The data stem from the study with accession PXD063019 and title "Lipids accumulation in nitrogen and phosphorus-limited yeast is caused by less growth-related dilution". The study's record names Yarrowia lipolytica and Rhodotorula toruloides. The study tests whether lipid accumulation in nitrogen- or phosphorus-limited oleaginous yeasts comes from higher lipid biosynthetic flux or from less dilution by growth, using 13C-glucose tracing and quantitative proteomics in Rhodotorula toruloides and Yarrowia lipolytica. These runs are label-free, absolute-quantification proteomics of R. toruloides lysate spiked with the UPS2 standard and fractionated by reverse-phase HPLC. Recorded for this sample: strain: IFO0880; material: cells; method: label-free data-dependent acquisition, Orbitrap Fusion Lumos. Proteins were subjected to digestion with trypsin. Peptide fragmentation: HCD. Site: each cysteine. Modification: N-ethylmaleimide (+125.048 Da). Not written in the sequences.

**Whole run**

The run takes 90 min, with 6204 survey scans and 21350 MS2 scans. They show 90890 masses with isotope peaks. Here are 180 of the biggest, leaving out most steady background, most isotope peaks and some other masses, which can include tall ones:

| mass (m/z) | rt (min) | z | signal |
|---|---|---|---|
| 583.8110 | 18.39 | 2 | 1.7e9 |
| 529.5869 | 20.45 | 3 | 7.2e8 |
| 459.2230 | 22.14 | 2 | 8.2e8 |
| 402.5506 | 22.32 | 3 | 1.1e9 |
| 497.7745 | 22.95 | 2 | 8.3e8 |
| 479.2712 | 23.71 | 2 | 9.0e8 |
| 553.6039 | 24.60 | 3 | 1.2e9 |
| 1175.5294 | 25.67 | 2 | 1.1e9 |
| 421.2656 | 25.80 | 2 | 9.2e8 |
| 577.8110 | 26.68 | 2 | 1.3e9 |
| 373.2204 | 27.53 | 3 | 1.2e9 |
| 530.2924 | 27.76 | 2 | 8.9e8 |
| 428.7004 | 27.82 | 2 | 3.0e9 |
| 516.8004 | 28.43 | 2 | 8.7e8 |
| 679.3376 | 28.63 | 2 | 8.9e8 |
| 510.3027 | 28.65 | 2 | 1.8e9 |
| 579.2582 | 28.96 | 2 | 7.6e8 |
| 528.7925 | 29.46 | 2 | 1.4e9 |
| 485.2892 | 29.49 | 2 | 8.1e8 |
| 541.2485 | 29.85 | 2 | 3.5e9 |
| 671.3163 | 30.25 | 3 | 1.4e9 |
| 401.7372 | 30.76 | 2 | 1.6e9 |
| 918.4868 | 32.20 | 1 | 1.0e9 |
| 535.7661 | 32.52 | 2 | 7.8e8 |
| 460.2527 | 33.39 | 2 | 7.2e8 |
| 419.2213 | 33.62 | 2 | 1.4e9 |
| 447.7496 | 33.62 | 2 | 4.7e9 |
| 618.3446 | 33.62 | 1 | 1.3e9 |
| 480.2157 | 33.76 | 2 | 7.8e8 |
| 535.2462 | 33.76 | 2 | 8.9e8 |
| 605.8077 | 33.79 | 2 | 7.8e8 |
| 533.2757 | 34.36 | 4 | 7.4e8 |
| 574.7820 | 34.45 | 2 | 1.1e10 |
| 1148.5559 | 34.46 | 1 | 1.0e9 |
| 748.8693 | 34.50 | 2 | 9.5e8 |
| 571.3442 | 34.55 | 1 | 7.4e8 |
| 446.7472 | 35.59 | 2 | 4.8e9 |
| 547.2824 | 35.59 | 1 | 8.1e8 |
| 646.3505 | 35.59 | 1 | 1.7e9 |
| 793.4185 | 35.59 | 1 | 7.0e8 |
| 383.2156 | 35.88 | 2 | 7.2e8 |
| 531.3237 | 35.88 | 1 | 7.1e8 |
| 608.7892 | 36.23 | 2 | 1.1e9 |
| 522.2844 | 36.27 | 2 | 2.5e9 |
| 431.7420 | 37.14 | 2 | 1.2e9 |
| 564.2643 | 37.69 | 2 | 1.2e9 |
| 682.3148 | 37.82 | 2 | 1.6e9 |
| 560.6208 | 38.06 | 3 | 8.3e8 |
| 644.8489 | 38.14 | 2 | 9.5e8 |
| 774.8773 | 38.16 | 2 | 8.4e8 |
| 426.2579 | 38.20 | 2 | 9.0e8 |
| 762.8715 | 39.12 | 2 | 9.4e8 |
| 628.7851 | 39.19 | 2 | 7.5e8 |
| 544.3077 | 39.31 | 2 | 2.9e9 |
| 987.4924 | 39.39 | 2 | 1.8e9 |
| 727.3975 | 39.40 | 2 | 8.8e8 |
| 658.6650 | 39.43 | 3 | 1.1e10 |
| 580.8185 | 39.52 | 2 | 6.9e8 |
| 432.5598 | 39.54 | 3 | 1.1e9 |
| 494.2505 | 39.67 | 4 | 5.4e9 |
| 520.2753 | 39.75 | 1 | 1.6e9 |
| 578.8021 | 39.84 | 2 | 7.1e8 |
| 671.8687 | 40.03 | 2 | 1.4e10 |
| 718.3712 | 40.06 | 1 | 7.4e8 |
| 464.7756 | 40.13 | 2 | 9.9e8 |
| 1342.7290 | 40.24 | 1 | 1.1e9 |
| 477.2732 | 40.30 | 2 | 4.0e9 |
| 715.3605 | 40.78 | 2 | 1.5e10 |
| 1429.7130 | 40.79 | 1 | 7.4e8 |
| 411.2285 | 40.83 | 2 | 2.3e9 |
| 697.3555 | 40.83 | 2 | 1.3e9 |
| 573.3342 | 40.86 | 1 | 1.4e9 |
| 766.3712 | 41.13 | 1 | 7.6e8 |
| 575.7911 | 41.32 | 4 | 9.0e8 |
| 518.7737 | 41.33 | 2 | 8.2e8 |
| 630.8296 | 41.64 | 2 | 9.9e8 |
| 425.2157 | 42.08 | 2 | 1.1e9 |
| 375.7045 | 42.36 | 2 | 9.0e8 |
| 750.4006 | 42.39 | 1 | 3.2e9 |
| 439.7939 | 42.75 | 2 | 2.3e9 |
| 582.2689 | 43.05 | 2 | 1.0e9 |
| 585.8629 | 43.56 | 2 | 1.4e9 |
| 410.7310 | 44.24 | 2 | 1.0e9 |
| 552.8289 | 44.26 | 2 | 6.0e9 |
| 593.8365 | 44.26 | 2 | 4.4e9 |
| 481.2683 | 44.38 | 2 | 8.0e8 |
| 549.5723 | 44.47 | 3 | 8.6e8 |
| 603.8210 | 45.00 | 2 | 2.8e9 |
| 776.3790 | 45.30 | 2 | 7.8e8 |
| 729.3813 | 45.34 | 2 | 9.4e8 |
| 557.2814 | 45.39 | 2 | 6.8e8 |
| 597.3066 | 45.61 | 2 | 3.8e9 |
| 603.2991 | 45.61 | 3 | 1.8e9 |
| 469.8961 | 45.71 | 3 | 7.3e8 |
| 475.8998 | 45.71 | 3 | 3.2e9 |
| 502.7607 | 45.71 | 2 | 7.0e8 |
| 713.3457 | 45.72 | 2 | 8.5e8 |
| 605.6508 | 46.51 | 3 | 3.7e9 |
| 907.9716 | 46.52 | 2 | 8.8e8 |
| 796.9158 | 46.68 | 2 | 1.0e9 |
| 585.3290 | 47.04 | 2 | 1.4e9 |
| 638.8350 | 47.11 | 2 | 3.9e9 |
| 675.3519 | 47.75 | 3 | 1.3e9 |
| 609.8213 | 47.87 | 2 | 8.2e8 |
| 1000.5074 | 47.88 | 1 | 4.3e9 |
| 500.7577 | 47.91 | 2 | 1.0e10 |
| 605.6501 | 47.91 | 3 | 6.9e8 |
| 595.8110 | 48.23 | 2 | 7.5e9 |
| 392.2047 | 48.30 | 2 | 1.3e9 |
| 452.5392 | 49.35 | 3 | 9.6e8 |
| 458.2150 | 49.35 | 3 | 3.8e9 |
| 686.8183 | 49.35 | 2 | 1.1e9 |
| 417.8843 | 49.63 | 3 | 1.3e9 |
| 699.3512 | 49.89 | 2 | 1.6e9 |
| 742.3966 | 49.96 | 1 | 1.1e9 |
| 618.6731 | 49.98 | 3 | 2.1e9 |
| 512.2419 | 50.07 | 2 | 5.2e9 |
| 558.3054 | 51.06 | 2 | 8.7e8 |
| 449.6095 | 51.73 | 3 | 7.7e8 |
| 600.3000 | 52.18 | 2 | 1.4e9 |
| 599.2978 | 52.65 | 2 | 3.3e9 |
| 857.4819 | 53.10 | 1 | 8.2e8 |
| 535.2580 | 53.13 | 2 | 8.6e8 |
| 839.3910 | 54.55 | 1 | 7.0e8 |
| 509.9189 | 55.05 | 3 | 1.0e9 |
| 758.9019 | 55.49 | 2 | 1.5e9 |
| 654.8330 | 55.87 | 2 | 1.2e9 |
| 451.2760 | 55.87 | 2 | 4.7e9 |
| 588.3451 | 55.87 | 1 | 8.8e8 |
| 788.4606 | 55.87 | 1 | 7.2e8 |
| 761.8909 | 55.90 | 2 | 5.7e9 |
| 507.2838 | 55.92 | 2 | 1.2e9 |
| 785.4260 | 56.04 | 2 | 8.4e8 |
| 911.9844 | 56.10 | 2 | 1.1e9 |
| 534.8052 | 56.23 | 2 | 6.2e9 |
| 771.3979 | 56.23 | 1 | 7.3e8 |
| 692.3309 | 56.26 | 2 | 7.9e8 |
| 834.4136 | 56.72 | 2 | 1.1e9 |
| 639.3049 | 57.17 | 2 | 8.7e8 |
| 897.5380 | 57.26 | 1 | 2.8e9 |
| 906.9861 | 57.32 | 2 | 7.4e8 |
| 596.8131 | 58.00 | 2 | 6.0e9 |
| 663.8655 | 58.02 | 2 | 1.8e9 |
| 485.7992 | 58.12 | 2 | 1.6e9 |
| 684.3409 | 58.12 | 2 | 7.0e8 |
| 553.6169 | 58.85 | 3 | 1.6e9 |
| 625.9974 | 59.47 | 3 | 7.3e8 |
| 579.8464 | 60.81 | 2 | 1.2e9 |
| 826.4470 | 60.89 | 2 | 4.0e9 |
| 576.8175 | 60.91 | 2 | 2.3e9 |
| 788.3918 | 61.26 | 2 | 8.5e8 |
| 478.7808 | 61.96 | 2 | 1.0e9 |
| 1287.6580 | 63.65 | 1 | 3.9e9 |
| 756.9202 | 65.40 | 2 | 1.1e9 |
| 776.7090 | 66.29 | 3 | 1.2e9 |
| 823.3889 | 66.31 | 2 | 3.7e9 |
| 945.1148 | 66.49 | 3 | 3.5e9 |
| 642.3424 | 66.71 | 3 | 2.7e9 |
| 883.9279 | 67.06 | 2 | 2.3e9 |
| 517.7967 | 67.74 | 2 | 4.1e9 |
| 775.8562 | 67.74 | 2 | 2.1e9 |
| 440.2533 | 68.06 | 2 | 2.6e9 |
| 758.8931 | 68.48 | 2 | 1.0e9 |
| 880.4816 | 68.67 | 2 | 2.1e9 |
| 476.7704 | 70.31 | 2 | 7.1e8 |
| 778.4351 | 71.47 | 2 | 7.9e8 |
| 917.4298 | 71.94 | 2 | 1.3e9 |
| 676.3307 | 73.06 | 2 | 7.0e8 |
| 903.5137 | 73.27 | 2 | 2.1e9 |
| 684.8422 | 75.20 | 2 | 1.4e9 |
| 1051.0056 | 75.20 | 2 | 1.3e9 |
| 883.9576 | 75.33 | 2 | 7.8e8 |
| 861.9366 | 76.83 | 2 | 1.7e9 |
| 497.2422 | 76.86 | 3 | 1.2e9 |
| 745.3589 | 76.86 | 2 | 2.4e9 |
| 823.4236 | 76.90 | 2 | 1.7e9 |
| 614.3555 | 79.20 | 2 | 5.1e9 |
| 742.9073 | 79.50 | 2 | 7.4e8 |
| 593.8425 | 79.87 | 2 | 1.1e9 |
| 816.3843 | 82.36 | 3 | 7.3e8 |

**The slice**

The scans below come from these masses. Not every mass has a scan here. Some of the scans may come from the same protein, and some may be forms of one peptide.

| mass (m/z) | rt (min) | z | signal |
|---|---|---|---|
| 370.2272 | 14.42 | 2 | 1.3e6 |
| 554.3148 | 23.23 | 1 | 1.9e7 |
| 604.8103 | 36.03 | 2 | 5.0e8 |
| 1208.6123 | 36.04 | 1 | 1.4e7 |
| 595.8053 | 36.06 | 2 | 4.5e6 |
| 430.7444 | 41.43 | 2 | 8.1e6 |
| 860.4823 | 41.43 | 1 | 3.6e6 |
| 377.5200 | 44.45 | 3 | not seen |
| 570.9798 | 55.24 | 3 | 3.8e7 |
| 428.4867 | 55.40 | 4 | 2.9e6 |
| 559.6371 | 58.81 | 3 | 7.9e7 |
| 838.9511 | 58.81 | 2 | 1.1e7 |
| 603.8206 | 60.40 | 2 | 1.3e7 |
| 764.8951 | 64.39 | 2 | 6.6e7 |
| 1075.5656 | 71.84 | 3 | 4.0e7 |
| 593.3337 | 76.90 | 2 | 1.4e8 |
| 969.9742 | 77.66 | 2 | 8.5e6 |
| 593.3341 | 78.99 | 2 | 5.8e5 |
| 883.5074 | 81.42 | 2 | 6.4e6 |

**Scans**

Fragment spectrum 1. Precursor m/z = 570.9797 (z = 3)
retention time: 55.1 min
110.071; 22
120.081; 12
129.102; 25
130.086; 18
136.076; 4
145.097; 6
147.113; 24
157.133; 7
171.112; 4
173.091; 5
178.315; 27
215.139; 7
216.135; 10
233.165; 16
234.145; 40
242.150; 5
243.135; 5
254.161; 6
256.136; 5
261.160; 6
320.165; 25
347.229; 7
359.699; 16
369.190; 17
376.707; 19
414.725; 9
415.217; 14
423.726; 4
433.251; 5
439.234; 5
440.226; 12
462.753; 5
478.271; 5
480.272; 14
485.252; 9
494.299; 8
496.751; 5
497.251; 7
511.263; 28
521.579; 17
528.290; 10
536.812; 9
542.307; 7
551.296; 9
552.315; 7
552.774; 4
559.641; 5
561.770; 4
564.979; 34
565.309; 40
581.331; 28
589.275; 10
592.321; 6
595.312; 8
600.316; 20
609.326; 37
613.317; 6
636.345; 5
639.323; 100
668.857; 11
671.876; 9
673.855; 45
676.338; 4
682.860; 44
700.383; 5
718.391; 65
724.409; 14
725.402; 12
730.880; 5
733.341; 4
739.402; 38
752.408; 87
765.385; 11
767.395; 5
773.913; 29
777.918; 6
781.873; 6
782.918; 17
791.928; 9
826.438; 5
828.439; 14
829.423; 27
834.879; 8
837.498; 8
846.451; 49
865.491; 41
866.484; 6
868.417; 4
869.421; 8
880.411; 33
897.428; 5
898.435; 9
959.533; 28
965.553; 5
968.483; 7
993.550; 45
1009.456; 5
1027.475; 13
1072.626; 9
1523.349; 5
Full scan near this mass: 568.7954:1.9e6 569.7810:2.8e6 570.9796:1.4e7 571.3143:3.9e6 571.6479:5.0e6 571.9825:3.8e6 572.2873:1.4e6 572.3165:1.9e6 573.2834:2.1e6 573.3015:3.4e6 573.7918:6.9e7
Sequence: RPDAAQLLQHSFISK [almost certain]
Assigned peaks:
- imm. H, 110.071
- imm. F, 120.081
- y1-H2O, 129.102
- y1-NH3, 130.086
- y1, 147.113
- y2-H2O, 216.135
- int. FI-CO, 233.165
- y2, 234.145
- int. QL, 242.150
- b2, 254.161
- b5^2, 256.136
- int. FI, 261.160
- b6^2, 320.165
- y3, 347.229
- y6^2, 359.699
- b3, 369.190
- b7^2, 376.707
- y7-H2O^2, 414.725
- y7-NH3^2, 415.217
- y7^2, 423.726
- b8^2, 433.251
- b4, 440.226
- y8^2, 480.272
- int. HSFI, 485.252
- y4, 494.299
- b5, 511.263
- y9^2, 536.812
- precursor-H2O^3, 564.979
- precursor-NH3^3, 565.309
- y5, 581.331
- b11-H2O^2, 600.316
- b11^2, 609.326
- b6, 639.323
- y12^2, 671.876
- b12-H2O^2, 673.855
- b12^2, 682.860
- y6-H2O, 700.383
- y6, 718.391
- a7, 724.409
- b13^2, 739.402
- b7, 752.408
- b14-H2O^2, 773.913
- y14^2, 777.918
- b14^2, 782.918
- y7-H2O, 828.439
- y7-NH3, 829.423
- a8, 837.498
- y7, 846.451
- b8, 865.491
- y8, 959.533
- a9, 965.553
- b9, 993.550
- y9, 1072.626

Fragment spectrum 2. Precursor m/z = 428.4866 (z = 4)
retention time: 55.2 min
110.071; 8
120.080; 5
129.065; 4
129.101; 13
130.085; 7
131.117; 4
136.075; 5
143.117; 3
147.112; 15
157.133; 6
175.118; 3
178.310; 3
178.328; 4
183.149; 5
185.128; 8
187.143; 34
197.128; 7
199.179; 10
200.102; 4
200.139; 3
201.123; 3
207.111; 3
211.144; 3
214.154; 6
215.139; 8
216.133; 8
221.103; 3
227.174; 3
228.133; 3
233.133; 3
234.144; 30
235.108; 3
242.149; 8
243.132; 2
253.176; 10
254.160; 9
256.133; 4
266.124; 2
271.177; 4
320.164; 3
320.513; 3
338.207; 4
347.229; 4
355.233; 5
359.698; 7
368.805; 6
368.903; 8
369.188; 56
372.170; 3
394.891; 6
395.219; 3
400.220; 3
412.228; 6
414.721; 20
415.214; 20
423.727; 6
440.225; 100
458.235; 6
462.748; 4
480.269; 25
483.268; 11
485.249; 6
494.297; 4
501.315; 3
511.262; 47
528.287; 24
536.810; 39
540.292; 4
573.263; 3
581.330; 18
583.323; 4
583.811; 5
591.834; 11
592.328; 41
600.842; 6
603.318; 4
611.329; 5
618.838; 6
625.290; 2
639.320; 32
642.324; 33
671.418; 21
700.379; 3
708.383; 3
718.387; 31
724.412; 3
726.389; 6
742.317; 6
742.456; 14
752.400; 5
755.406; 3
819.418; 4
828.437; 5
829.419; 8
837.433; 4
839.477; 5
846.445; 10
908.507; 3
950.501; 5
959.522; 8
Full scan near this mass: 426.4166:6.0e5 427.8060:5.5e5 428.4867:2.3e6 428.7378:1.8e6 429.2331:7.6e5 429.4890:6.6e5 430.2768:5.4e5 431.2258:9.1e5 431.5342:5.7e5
Same neutral mass as scan 1, at another charge and at about the same time. The peaks in common include scan 1's y5, y6, y6^2, y7, y7^2, y8, y8^2 and y9^2.
Sequence: RPDAAQLLQHSFISK [almost certain]
Assigned peaks:
- imm. H, 110.071
- imm. F, 120.080
- y1-H2O, 129.101
- y1-NH3, 130.085
- y1, 147.112
- int. LL-CO, 199.179
- int. AQ, 200.102
- int. IS, 201.123
- int. SF-CO, 207.111
- int. QL-CO, 214.154
- y2-H2O, 216.133
- int. LL, 227.174
- y2, 234.144
- int. SF, 235.108
- int. QL, 242.149
- b2, 254.160
- b5^2, 256.133
- int. QH, 266.124
- b6^2, 320.164
- y8^3, 320.513
- y3, 347.229
- int. QLL, 355.233
- y6^2, 359.698
- b3, 369.188
- a4, 412.228
- y7-H2O^2, 414.721
- y7-NH3^2, 415.214
- y7^2, 423.727
- b4, 440.225
- y8^2, 480.269
- a5, 483.268
- int. HSFI, 485.249
- y4, 494.297
- b5, 511.262
- y9^2, 536.810
- y5, 581.330
- y10-H2O^2, 591.834
- y10-NH3^2, 592.328
- y10^2, 600.842
- a6, 611.329
- b6, 639.320
- y6-H2O, 700.379
- y6, 718.387
- a7, 724.412
- b7, 752.400
- y7-H2O, 828.437
- y7-NH3, 829.419
- y7, 846.445
- y8, 959.522

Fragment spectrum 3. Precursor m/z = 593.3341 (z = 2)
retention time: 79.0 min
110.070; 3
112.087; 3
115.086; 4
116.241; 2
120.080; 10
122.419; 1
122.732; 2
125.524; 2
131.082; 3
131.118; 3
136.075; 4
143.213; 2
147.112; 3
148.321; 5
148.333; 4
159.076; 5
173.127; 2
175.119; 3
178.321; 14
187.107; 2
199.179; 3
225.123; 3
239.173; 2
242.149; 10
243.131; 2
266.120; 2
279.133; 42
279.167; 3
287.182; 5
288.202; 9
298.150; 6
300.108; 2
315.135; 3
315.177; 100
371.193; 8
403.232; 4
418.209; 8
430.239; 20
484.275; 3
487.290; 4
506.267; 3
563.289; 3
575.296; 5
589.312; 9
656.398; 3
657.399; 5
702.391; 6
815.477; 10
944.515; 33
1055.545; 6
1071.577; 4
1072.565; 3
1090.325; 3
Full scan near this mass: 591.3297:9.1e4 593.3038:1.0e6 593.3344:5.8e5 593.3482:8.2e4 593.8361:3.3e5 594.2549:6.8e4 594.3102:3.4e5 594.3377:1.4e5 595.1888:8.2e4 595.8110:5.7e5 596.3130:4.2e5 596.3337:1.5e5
Sequence: IQELLWDLR [almost certain]
Assigned peaks:
- imm. R-NH3, 112.087
- y1, 175.119
- b2-NH3, 225.123
- b2, 242.149
- y2, 288.202
- b3, 371.193
- y3, 403.232
- b4, 484.275
- y4, 589.312
- y5, 702.391
- y6, 815.477
- y7, 944.515
- y8-NH3, 1055.545
- y8, 1072.565

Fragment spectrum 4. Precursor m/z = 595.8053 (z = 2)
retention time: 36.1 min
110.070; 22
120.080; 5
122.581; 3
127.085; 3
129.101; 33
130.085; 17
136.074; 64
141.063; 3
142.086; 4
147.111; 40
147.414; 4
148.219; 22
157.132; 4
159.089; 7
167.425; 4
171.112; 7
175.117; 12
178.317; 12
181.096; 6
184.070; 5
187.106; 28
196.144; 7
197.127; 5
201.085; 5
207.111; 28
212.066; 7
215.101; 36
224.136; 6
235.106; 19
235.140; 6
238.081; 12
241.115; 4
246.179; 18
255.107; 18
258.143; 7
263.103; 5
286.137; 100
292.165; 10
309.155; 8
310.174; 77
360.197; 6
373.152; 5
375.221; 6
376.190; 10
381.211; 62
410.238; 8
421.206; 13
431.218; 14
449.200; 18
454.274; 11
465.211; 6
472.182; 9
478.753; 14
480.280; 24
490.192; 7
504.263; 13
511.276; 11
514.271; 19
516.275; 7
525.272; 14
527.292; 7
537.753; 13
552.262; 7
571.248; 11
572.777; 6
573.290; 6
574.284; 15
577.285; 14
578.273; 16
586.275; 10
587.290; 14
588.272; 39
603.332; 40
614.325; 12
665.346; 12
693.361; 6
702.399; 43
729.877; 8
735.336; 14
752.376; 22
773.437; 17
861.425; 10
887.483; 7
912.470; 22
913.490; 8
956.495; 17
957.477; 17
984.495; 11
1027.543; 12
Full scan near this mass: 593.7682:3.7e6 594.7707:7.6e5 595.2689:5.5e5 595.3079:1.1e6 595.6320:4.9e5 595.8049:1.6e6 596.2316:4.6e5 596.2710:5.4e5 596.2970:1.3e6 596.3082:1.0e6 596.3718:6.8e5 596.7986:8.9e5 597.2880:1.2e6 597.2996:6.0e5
Sequence: YAS(-h2o)NAVVEEVK [highly likely]
Assigned peaks:
- y1-H2O, 129.101
- y1-NH3, 130.085
- imm. Y, 136.074
- y1, 147.111
- a2, 207.111
- b2, 235.106
- y2, 246.179
- int. AS(-h2o)N, 255.107
- y3, 375.221
- b5-NH3, 472.182
- y9^2, 478.753
- y4, 504.263
- y10^2, 514.271
- b6-NH3, 571.248
- precursor-NH3^2, 587.290
- b6, 588.272
- y5, 603.332
- y6, 702.399
- y7, 773.437
- y8, 887.483
- y9, 956.495
- y10, 1027.543

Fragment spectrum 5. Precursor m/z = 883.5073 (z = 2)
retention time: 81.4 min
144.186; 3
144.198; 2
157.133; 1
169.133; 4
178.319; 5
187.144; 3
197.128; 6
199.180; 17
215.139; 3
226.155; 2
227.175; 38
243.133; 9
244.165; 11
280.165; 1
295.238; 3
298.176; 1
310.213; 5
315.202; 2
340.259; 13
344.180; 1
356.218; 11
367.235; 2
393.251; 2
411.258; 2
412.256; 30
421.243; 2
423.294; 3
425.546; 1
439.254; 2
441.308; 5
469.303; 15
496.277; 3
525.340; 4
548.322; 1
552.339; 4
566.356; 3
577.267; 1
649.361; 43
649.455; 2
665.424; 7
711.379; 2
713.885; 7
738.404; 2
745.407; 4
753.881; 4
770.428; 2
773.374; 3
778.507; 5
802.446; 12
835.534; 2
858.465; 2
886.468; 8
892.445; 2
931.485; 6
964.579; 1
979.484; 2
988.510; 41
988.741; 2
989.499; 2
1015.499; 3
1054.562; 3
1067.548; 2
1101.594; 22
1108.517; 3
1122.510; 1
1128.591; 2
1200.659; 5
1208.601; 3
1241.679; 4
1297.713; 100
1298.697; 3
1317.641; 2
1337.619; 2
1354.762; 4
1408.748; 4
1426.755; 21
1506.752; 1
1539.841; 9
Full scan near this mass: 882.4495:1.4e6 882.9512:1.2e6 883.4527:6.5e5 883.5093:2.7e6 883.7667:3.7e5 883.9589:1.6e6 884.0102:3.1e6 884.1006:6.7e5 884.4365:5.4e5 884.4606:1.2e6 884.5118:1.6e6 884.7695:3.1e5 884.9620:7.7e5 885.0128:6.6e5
Sequence: ILIEPVLGEGGYIPAPK [almost certain]
Assigned peaks:
- int. PV-CO, 169.133
- int. PV, 197.128
- a2, 199.180
- int. IE-CO, 215.139
- y2-H2O, 226.155
- b2, 227.175
- int. IE, 243.133
- y2, 244.165
- y3-NH3, 298.176
- int. PVL, 310.213
- y3, 315.202
- b3, 340.259
- int. LIE, 356.218
- int. PVLG, 367.235
- y4, 412.256
- int. IEPV, 439.254
- a4, 441.308
- b4, 469.303
- int. PVLGE, 496.277
- y5, 525.340
- b5, 566.356
- y13^2, 649.361
- b6, 665.424
- y14^2, 713.885
- y15^2, 770.428
- b7, 778.507
- y8, 802.446
- b8, 835.534
- y9, 931.485
- b9, 964.579
- y10, 988.510
- y11, 1101.594
- y12, 1200.659
- b12, 1241.679
- y13, 1297.713
- b13, 1354.762
- y14-H2O, 1408.748
- y14, 1426.755
- y15, 1539.841

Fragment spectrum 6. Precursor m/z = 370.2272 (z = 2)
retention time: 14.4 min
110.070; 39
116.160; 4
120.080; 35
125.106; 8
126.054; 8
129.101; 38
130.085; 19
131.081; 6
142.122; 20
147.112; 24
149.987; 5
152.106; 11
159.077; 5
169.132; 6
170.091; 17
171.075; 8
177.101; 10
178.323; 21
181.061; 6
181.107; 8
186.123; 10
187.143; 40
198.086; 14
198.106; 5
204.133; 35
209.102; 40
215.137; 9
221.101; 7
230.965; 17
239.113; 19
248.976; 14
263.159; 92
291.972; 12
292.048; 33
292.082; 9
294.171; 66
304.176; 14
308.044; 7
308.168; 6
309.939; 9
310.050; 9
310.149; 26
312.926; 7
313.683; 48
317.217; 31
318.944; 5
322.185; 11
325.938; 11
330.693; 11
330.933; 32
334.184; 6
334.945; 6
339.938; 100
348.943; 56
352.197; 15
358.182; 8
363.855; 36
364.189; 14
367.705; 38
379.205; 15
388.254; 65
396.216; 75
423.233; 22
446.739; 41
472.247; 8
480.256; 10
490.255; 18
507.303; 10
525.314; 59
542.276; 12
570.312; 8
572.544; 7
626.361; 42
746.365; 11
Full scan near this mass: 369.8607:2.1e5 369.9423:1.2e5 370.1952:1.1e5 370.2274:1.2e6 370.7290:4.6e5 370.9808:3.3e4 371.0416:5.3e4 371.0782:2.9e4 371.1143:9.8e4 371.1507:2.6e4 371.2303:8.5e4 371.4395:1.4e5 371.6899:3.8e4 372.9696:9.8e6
Sequence: LTHALGK [highly likely]
Assigned peaks:
- imm. H, 110.070
- y1-H2O, 129.101
- y1-NH3, 130.085
- y1, 147.112
- y2-H2O, 186.123
- a2, 187.143
- y2, 204.133
- b2, 215.137
- y5^2, 263.159
- int. THA, 310.149
- y6^2, 313.683
- y3, 317.217
- int. HAL, 322.185
- b3-H2O, 334.184
- b3, 352.197
- int. HALG, 379.205
- y4, 388.254
- b4, 423.233
- y5, 525.314
- y6, 626.361

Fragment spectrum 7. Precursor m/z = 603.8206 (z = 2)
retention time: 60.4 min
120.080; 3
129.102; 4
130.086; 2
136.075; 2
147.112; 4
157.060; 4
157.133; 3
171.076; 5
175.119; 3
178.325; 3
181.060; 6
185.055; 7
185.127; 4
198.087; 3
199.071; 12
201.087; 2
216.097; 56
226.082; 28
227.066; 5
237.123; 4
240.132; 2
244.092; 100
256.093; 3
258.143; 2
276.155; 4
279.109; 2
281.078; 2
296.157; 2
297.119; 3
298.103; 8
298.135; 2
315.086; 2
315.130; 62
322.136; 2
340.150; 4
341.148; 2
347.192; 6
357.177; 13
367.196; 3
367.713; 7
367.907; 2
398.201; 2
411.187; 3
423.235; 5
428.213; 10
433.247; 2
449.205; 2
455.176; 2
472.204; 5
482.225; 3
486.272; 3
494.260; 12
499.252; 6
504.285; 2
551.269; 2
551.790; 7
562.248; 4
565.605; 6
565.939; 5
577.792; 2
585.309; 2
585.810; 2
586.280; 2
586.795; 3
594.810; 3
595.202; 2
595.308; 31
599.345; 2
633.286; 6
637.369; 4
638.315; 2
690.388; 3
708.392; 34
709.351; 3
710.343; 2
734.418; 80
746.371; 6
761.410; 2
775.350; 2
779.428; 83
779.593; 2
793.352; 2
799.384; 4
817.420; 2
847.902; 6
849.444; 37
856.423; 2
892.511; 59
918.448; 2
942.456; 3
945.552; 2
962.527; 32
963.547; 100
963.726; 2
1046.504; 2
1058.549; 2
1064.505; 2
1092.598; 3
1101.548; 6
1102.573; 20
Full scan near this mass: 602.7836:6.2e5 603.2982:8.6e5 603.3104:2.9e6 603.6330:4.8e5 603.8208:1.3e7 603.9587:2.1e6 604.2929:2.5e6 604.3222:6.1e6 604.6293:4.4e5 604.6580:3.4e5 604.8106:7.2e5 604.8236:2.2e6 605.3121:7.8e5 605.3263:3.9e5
Sequence: NEALALTFAEK [almost certain]
Assigned peaks:
- imm. F, 120.080
- y1-H2O, 129.102
- y1-NH3, 130.086
- y1, 147.112
- int. AL-CO, 157.133
- int. AL, 185.127
- int. EA, 201.087
- a2, 216.097
- b2-H2O, 226.082
- b2-NH3, 227.066
- b2, 244.092
- y2-H2O, 258.143
- y2, 276.155
- b3-H2O, 297.119
- b3-NH3, 298.103
- b3, 315.130
- y3, 347.192
- b4-NH3, 411.187
- b4, 428.213
- int. ALTF, 433.247
- int. TFAE, 449.205
- b5-NH3, 482.225
- y4, 494.260
- b5, 499.252
- precursor-H2O^2, 594.810
- y5, 595.308
- y6, 708.392
- y7, 779.428
- y8, 892.511
- y9, 963.547
- y10, 1092.598
Further peaks fit a co-eluting peptide: NELDPTLTFR, charge 2, m/z 603.31; its peaks: y1 175.119, b3 357.177, y3 423.235, b4 472.204, y5 637.369, y6 734.418, y7 849.444, y8 962.527

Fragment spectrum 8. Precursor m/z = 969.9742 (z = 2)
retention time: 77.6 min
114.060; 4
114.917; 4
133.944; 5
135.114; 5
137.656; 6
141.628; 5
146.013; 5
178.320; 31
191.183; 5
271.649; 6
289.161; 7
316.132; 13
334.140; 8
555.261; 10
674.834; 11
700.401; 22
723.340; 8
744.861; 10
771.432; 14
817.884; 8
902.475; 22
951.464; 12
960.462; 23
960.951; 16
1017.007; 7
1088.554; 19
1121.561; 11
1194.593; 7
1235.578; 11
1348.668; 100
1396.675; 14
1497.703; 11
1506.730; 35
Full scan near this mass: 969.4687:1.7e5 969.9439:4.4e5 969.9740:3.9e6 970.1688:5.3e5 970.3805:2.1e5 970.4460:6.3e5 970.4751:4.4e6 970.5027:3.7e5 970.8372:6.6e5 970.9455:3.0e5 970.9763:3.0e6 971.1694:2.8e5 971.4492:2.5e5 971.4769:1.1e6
Sequence: TTMVGTPYWMAPEVVTR [highly likely]
Assigned peaks:
- b3-H2O, 316.132
- b3, 334.140
- y11^2, 674.834
- y6, 700.401
- y13-H2O^2, 744.861
- y7, 771.432
- y8, 902.475
- y9, 1088.554
- y11, 1348.668
- y13, 1506.730

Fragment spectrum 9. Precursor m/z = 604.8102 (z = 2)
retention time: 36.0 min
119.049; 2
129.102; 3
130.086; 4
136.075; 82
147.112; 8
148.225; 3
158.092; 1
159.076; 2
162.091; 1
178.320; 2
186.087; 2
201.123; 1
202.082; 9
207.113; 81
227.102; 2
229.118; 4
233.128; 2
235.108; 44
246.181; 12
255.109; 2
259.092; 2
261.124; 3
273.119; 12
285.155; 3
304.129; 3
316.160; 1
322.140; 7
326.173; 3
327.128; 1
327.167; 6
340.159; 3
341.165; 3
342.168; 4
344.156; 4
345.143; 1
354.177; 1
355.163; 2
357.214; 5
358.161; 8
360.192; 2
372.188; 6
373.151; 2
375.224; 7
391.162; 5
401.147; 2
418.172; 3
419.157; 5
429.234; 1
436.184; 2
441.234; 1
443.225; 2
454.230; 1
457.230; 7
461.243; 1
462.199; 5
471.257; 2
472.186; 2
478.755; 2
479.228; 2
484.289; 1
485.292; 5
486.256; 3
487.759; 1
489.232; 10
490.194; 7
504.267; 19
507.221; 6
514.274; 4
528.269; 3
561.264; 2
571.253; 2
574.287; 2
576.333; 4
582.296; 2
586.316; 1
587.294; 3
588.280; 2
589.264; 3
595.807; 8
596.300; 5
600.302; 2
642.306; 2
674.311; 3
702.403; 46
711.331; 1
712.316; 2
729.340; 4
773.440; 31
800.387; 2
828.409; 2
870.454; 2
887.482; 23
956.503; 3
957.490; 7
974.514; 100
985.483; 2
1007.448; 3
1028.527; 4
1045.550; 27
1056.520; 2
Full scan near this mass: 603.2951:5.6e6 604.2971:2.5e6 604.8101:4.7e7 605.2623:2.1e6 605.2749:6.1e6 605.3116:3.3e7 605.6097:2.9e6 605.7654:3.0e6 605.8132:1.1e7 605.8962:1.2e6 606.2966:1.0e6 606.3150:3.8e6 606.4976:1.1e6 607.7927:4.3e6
Against scan 4, this peptide measures about 18.01 Da heavier. The peaks in common include scan 4's b2, y1, y2, y3, y4, y6, y7 and y8. Moved by the same mass, divided by the ion's charge: scan 4's y9 to 974.514, y9^2 to 487.759, y10 to 1045.550.
Sequence: YASNAVVEEVK [almost certain]
Assigned peaks:
- y1-H2O, 129.102
- y1-NH3, 130.086
- imm. Y, 136.075
- y1, 147.112
- int. NA-CO, 158.092
- int. AS, 159.076
- int. NA, 186.087
- int. VE-CO, 201.123
- int. SN, 202.082
- a2, 207.113
- int. VE, 229.118
- b2, 235.108
- y2, 246.181
- int. ASN-H2O, 255.109
- int. EE, 259.092
- int. ASN, 273.119
- int. NAV, 285.155
- b3-H2O, 304.129
- b3, 322.140
- int. ASNA, 344.156
- y3-H2O, 357.214
- int. VEE, 358.161
- int. SNAV, 372.188
- y3, 375.224
- b4-H2O, 418.172
- b4-NH3, 419.157
- b4, 436.184
- int. VVEE, 457.230
- y9-H2O^2, 478.755
- a5, 479.228
- y4-H2O, 486.256
- y9^2, 487.759
- b5-NH3, 490.194
- y4, 504.267
- b5, 507.221
- y10-H2O^2, 514.274
- b6-H2O, 588.280
- b6-NH3, 589.264
- precursor-H2O^2, 595.807
- precursor-NH3^2, 596.300
- y6, 702.403
- y7, 773.440
- y8-NH3, 870.454
- y8, 887.482
- y9-H2O, 956.503
- y9-NH3, 957.490
- y9, 974.514
- y10-NH3, 1028.527
- y10, 1045.550

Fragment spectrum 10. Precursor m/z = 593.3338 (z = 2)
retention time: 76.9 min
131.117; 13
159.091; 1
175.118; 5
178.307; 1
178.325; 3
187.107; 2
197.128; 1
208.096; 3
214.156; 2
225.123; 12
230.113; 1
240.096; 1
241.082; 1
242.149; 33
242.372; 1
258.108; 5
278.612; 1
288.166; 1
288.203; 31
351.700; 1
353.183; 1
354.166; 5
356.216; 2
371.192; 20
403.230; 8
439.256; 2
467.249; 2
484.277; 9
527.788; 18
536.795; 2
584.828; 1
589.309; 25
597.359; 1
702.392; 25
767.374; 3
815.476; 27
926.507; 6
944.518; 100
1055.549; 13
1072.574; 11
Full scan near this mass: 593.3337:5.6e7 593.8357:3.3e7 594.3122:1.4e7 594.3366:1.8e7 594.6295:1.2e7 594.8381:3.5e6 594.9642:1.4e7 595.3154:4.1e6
Same precursor as scan 3, but 2 min earlier. Shared peaks include that scan's y1, y2, y3, y4, y5, y6, y7 and y8.
Sequence: IQELLWDLR [almost certain]
Assigned peaks:
- imm. W, 159.091
- y1, 175.118
- a2, 214.156
- b2-NH3, 225.123
- int. QE-CO, 230.113
- int. QE-H2O, 240.096
- b2, 242.149
- int. QE, 258.108
- y2, 288.203
- y5^2, 351.700
- b3-H2O, 353.183
- b3-NH3, 354.166
- int. ELL, 356.216
- b3, 371.192
- y3, 403.230
- b4-NH3, 467.249
- b4, 484.277
- y8-H2O^2, 527.788
- y8^2, 536.795
- y4, 589.309
- b5, 597.359
- y5, 702.392
- y6, 815.476
- y7-H2O, 926.507
- y7, 944.518
- y8-NH3, 1055.549
- y8, 1072.574

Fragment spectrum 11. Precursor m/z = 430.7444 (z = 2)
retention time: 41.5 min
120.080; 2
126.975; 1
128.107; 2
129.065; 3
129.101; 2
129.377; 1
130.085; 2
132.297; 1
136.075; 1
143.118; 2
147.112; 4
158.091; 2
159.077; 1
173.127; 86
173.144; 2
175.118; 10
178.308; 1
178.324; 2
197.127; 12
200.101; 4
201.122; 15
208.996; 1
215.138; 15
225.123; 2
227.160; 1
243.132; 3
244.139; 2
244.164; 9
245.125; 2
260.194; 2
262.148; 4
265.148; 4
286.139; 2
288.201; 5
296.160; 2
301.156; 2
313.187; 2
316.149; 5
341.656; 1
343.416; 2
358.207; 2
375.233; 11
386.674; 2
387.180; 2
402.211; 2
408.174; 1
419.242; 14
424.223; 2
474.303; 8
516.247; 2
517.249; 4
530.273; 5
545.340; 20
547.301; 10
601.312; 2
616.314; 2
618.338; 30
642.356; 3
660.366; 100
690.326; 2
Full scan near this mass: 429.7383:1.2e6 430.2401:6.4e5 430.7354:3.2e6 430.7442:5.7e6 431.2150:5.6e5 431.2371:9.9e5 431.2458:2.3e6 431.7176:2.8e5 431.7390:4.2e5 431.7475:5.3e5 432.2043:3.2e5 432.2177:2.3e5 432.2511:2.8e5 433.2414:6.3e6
Sequence: SIDAVLSR [highly likely]
Assigned peaks:
- y1-NH3, 158.091
- a2, 173.127
- y1, 175.118
- b2, 201.122
- y2-H2O, 244.139
- y2-NH3, 245.125
- y2, 262.148
- int. DAV, 286.139
- b3, 316.149
- y3-NH3, 358.207
- y3, 375.233
- b4, 387.180
- y4, 474.303
- y5, 545.340
- y6-H2O, 642.356
- y6, 660.366

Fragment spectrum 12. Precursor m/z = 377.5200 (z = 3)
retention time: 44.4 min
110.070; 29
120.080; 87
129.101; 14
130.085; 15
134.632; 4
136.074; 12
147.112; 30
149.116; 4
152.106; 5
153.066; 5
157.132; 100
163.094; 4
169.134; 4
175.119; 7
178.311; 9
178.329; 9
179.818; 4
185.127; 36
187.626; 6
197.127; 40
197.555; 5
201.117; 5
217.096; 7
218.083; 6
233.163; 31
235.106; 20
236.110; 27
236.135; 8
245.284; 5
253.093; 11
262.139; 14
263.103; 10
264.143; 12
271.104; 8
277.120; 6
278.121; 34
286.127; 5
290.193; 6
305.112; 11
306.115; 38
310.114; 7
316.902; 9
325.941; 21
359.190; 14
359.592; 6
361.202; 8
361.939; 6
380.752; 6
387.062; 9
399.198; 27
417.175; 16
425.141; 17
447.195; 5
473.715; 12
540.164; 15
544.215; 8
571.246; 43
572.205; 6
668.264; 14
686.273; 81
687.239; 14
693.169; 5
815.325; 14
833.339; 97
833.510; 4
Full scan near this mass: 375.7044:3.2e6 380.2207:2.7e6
Sequence: LALFDGDHDK [almost certain]
Assigned peaks:
- imm. H, 110.070
- imm. F, 120.080
- y1-H2O, 129.101
- y1-NH3, 130.085
- y1, 147.112
- a2, 157.132
- b2, 185.127
- int. FD-CO, 235.106
- int. DH, 253.093
- y2, 262.139
- int. FD, 263.103
- y5-H2O^2, 277.120
- y5^2, 286.127
- int. GDH, 310.114
- y3, 399.198
- y7^2, 417.175
- int. DGDH, 425.141
- y8^2, 473.715
- y5, 571.246
- y6-H2O, 668.264
- y6, 686.273
- y7-H2O, 815.325
- y7, 833.339

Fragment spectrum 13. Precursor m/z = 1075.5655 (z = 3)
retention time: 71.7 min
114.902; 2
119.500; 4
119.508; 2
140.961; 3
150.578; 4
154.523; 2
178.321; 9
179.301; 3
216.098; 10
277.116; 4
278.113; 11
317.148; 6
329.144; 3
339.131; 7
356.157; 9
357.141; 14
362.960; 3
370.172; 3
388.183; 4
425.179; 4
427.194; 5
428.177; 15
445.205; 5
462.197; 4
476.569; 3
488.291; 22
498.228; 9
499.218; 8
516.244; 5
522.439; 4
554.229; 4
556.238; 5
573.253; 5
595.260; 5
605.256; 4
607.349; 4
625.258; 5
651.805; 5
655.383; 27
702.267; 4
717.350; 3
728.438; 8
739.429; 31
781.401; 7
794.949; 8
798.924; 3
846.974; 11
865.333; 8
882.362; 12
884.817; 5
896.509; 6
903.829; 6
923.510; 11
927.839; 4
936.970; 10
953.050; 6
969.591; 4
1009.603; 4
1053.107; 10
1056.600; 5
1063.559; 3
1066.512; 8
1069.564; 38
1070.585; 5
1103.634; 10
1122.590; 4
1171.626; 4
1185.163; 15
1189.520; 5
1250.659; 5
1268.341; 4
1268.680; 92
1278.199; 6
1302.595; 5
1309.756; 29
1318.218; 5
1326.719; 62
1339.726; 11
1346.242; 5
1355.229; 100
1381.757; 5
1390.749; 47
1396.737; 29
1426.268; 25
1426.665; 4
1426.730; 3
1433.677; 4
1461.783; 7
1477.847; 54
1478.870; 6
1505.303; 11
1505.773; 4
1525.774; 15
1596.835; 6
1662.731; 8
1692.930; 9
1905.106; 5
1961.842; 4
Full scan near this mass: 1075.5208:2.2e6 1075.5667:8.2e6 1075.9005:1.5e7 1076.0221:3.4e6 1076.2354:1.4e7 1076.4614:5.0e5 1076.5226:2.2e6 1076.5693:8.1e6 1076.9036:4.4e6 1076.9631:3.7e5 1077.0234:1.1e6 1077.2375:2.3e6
Sequence: QSSAAAGPGEYTSILVSQPAPGVSQITLNRPK [almost certain]
Assigned peaks:
- b2, 216.098
- int. SSAA, 317.148
- b4-H2O, 356.157
- b4-NH3, 357.141
- b5-H2O, 427.194
- b5-NH3, 428.177
- b5, 445.205
- b6-H2O, 498.228
- b6-NH3, 499.218
- b6, 516.244
- b7-NH3, 556.238
- y12^2, 655.383
- y6, 728.438
- y14^2, 739.429
- y15-NH3^2, 794.949
- y16^2, 846.974
- y17^2, 896.509
- y18^2, 953.050
- y8, 969.591
- y19^2, 1009.603
- y20^2, 1053.107
- precursor-H2O^3, 1069.564
- y21^2, 1103.634
- y22^2, 1185.163
- b13-H2O, 1189.520
- y24^2, 1278.199
- b14-H2O, 1302.595
- y12, 1309.756
- y25-NH3^2, 1318.218
- y25^2, 1326.719
- y26-H2O^2, 1346.242
- y26^2, 1355.229
- y27-H2O^2, 1381.757
- y27^2, 1390.749
- y28^2, 1426.268
- b15, 1433.677
- y29^2, 1461.783
- y14, 1477.847
- y30^2, 1505.303
- y16, 1692.930
- y18, 1905.106

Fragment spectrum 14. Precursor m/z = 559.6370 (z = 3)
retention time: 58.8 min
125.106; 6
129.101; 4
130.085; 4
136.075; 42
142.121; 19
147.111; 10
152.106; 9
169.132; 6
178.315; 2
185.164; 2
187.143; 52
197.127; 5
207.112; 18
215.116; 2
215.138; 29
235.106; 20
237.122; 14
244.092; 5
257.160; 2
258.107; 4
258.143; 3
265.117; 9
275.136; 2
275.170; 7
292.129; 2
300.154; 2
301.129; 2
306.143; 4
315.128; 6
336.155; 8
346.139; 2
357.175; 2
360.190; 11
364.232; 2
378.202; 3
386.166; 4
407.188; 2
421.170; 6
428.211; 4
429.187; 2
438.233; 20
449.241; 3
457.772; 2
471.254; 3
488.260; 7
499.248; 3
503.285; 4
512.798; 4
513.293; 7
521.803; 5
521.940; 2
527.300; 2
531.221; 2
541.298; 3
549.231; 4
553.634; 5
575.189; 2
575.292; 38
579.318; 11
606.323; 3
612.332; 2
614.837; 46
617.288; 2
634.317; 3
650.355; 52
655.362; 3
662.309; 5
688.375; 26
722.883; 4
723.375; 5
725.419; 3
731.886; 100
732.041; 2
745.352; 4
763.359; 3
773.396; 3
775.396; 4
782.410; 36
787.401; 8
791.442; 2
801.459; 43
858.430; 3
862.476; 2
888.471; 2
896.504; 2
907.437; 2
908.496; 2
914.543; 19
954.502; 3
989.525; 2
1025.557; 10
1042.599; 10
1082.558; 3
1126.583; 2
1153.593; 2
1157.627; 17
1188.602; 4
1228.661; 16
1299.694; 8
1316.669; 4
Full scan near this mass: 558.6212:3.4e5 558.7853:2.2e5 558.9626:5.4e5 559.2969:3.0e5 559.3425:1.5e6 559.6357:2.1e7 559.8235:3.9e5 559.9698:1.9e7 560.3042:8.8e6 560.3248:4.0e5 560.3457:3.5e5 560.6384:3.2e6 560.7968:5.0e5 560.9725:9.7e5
Sequence: LTYAADQILIHYQK [almost certain]
Assigned peaks:
- y1-H2O, 129.101
- y1-NH3, 130.085
- imm. Y, 136.075
- y1, 147.111
- a2, 187.143
- b2-H2O, 197.127
- int. YA-CO, 207.112
- b2, 215.138
- int. YA, 235.106
- int. TY-CO, 237.122
- int. DQ, 244.092
- y2-H2O, 257.160
- int. AAD, 258.107
- y2-NH3, 258.143
- int. TY, 265.117
- y2, 275.170
- int. YQ, 292.129
- int. HY, 301.129
- int. YAA, 306.143
- int. ADQ, 315.128
- int. TYA, 336.155
- int. DQI, 357.175
- b3-H2O, 360.190
- int. LIH, 364.232
- b3, 378.202
- int. AADQ, 386.166
- int. TYAA, 407.188
- int. YAAD, 421.170
- int. ADQI, 428.211
- int. HYQ, 429.187
- y3, 438.233
- b4, 449.241
- y7^2, 457.772
- y12^3, 488.260
- y8-NH3^2, 513.293
- y8^2, 521.803
- y13^3, 521.940
- int. LIHY, 527.300
- precursor-H2O^3, 553.634
- y4, 575.292
- y9^2, 579.318
- y10-NH3^2, 606.323
- y10^2, 614.837
- b6-H2O, 617.288
- y11^2, 650.355
- y5, 688.375
- y12-H2O^2, 722.883
- y12-NH3^2, 723.375
- y12^2, 731.886
- b7-H2O, 745.352
- b7, 763.359
- y13-H2O^2, 773.396
- y13^2, 782.410
- y6, 801.459
- b8-H2O, 858.430
- y7, 914.543
- b9, 989.525
- y8, 1042.599
- y9, 1157.627
- y10, 1228.661
- y11, 1299.694

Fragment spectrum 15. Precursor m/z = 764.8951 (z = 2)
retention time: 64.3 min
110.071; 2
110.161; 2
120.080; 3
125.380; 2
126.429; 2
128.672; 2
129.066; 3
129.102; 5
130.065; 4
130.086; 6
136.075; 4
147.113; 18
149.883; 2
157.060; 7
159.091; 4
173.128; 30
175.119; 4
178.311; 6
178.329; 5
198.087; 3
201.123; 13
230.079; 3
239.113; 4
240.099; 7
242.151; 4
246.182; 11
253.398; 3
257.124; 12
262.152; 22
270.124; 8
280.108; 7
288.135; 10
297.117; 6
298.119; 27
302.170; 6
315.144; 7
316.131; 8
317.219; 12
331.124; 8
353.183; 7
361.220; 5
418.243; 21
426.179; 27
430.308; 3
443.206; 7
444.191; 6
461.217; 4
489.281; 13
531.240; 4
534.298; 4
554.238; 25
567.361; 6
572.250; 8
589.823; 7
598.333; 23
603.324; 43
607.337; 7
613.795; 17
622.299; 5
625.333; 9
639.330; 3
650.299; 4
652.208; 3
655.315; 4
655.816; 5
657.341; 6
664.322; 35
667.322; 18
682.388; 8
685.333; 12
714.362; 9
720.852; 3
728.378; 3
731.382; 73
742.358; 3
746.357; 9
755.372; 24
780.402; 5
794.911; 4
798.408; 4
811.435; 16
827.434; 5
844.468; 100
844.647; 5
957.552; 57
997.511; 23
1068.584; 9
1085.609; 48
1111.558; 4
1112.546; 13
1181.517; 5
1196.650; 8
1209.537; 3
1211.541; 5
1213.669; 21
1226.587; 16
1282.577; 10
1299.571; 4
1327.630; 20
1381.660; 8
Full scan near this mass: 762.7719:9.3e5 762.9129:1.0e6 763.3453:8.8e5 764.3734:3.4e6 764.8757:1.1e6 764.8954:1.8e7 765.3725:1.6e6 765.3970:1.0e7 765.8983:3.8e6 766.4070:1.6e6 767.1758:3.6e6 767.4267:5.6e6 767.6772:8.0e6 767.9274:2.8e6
Sequence: EWQQLLQNAGVSR [almost certain]
Assigned peaks:
- int. AG, 129.066
- imm. W, 159.091
- y1, 175.119
- int. QL, 242.151
- int. QQ, 257.124
- y2, 262.152
- a2, 288.135
- b2-H2O, 298.119
- int. WQ, 315.144
- b2, 316.131
- y3, 361.220
- y4, 418.243
- b3-H2O, 426.179
- int. WQQ, 443.206
- b3, 444.191
- y5, 489.281
- y10-H2O^2, 534.298
- b4-H2O, 554.238
- b4, 572.250
- y11-H2O^2, 598.333
- y6, 603.324
- y11^2, 607.337
- a5, 657.341
- b5-H2O, 667.322
- b5, 685.333
- y7-NH3, 714.362
- y7, 731.382
- b6-H2O, 780.402
- y8-NH3, 827.434
- y8, 844.468
- y9, 957.552
- y10-NH3, 1068.584
- y10, 1085.609
- b9, 1111.558
- y11-NH3, 1196.650
- y11, 1213.669

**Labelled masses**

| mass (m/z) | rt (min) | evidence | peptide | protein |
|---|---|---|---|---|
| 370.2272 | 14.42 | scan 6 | LTHALGK | Probable enoyl-CoA hydratase, mitochondrial (A0A0K3CEY6) |
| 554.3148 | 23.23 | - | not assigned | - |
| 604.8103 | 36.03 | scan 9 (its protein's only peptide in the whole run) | YASNAVVEEVK | Large ribosomal subunit protein mL45 (A0A0K3CFH2) (rests on one peptide) |
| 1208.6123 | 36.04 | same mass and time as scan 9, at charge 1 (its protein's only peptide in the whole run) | YASNAVVEEVK | Large ribosomal subunit protein mL45 (A0A0K3CFH2) (rests on one peptide) |
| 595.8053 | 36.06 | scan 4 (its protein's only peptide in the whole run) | YAS(-h2o)NAVVEEVK | Large ribosomal subunit protein mL45 (A0A0K3CFH2) (rests on one peptide) |
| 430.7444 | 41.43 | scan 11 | SIDAVLSR | Synaptobrevin homolog YKT6 (A0A061ALR9) |
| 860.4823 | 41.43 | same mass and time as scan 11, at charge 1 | SIDAVLSR | Synaptobrevin homolog YKT6 (A0A061ALR9) |
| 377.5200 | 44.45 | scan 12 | LALFDGDHDK | Adenylosuccinate lyase (A0A511K8K4) |
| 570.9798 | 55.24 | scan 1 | RPDAAQLLQHSFISK | non-specific serine/threonine protein kinase (A0A0K3C8I6) |
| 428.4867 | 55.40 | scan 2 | RPDAAQLLQHSFISK | non-specific serine/threonine protein kinase (A0A0K3C8I6) |
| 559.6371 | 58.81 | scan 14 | LTYAADQILIHYQK | Synaptobrevin homolog YKT6 (A0A061ALR9) |
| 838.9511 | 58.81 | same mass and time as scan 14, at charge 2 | LTYAADQILIHYQK | Synaptobrevin homolog YKT6 (A0A061ALR9) |
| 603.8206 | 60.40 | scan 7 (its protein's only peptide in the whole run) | NEALALTFAEK | BY PROTMAP: gi|472580781|gb|EMS18554.1| chitin synthase activator [Rhodosporidium toruloides NP11] gi|647399817|emb|CDR44785.1| RHTO0S10e00474g1_1 [Rhodosporidium toruloides] (A0A0K3C8Z2) (rests on one peptide) |
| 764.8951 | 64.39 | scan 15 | EWQQLLQNAGVSR | non-specific serine/threonine protein kinase (A0A0K3C8I6) |
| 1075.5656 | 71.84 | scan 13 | QSSAAAGPGEYTSILVSQPAPGVSQITLNRPK | Probable enoyl-CoA hydratase, mitochondrial (A0A0K3CEY6) |
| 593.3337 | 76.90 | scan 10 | IQELLWDLR | Adenylosuccinate lyase (A0A511K8K4) |
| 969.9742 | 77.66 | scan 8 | TTMVGTPYWMAPEVVTR | non-specific serine/threonine protein kinase (A0A0K3C8I6) |
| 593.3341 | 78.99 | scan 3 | IQELLWDLR | Adenylosuccinate lyase (A0A511K8K4) |
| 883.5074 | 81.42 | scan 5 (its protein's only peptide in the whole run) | ILIEPVLGEGGYIPAPK | 4-aminobutyrate aminotransferase / (S)-3-amino-2-methylpropionate transaminase (A0A511KMD6) (rests on one peptide) |

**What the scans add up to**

- Scans 1, 2, 8 and 15: 3 peptides of non-specific serine/threonine protein kinase (FGENESH: predicted gene_1.793, A0A0K3C8I6). These scans cover residues 523-535, 946-962 and 1033-1047 of its 1069 residues.
- Scans 3, 10 and 12: 2 peptides of Adenylosuccinate lyase (Rt10032_c02g0705, A0A511K8K4). These scans cover residues 570-578 and 603-612 of its 880 residues.
- Scans 6 and 13: 2 peptides of Probable enoyl-CoA hydratase, mitochondrial (FGENESH: predicted gene_6.291, A0A0K3CEY6). These scans cover residues 26-57 and 180-186 of its 291 residues.
- Scans 11 and 14: 2 peptides of Synaptobrevin homolog YKT6 (RHTO0S_01e04940g, A0A061ALR9). These scans cover residues 43-56 and 143-150 of its 218 residues.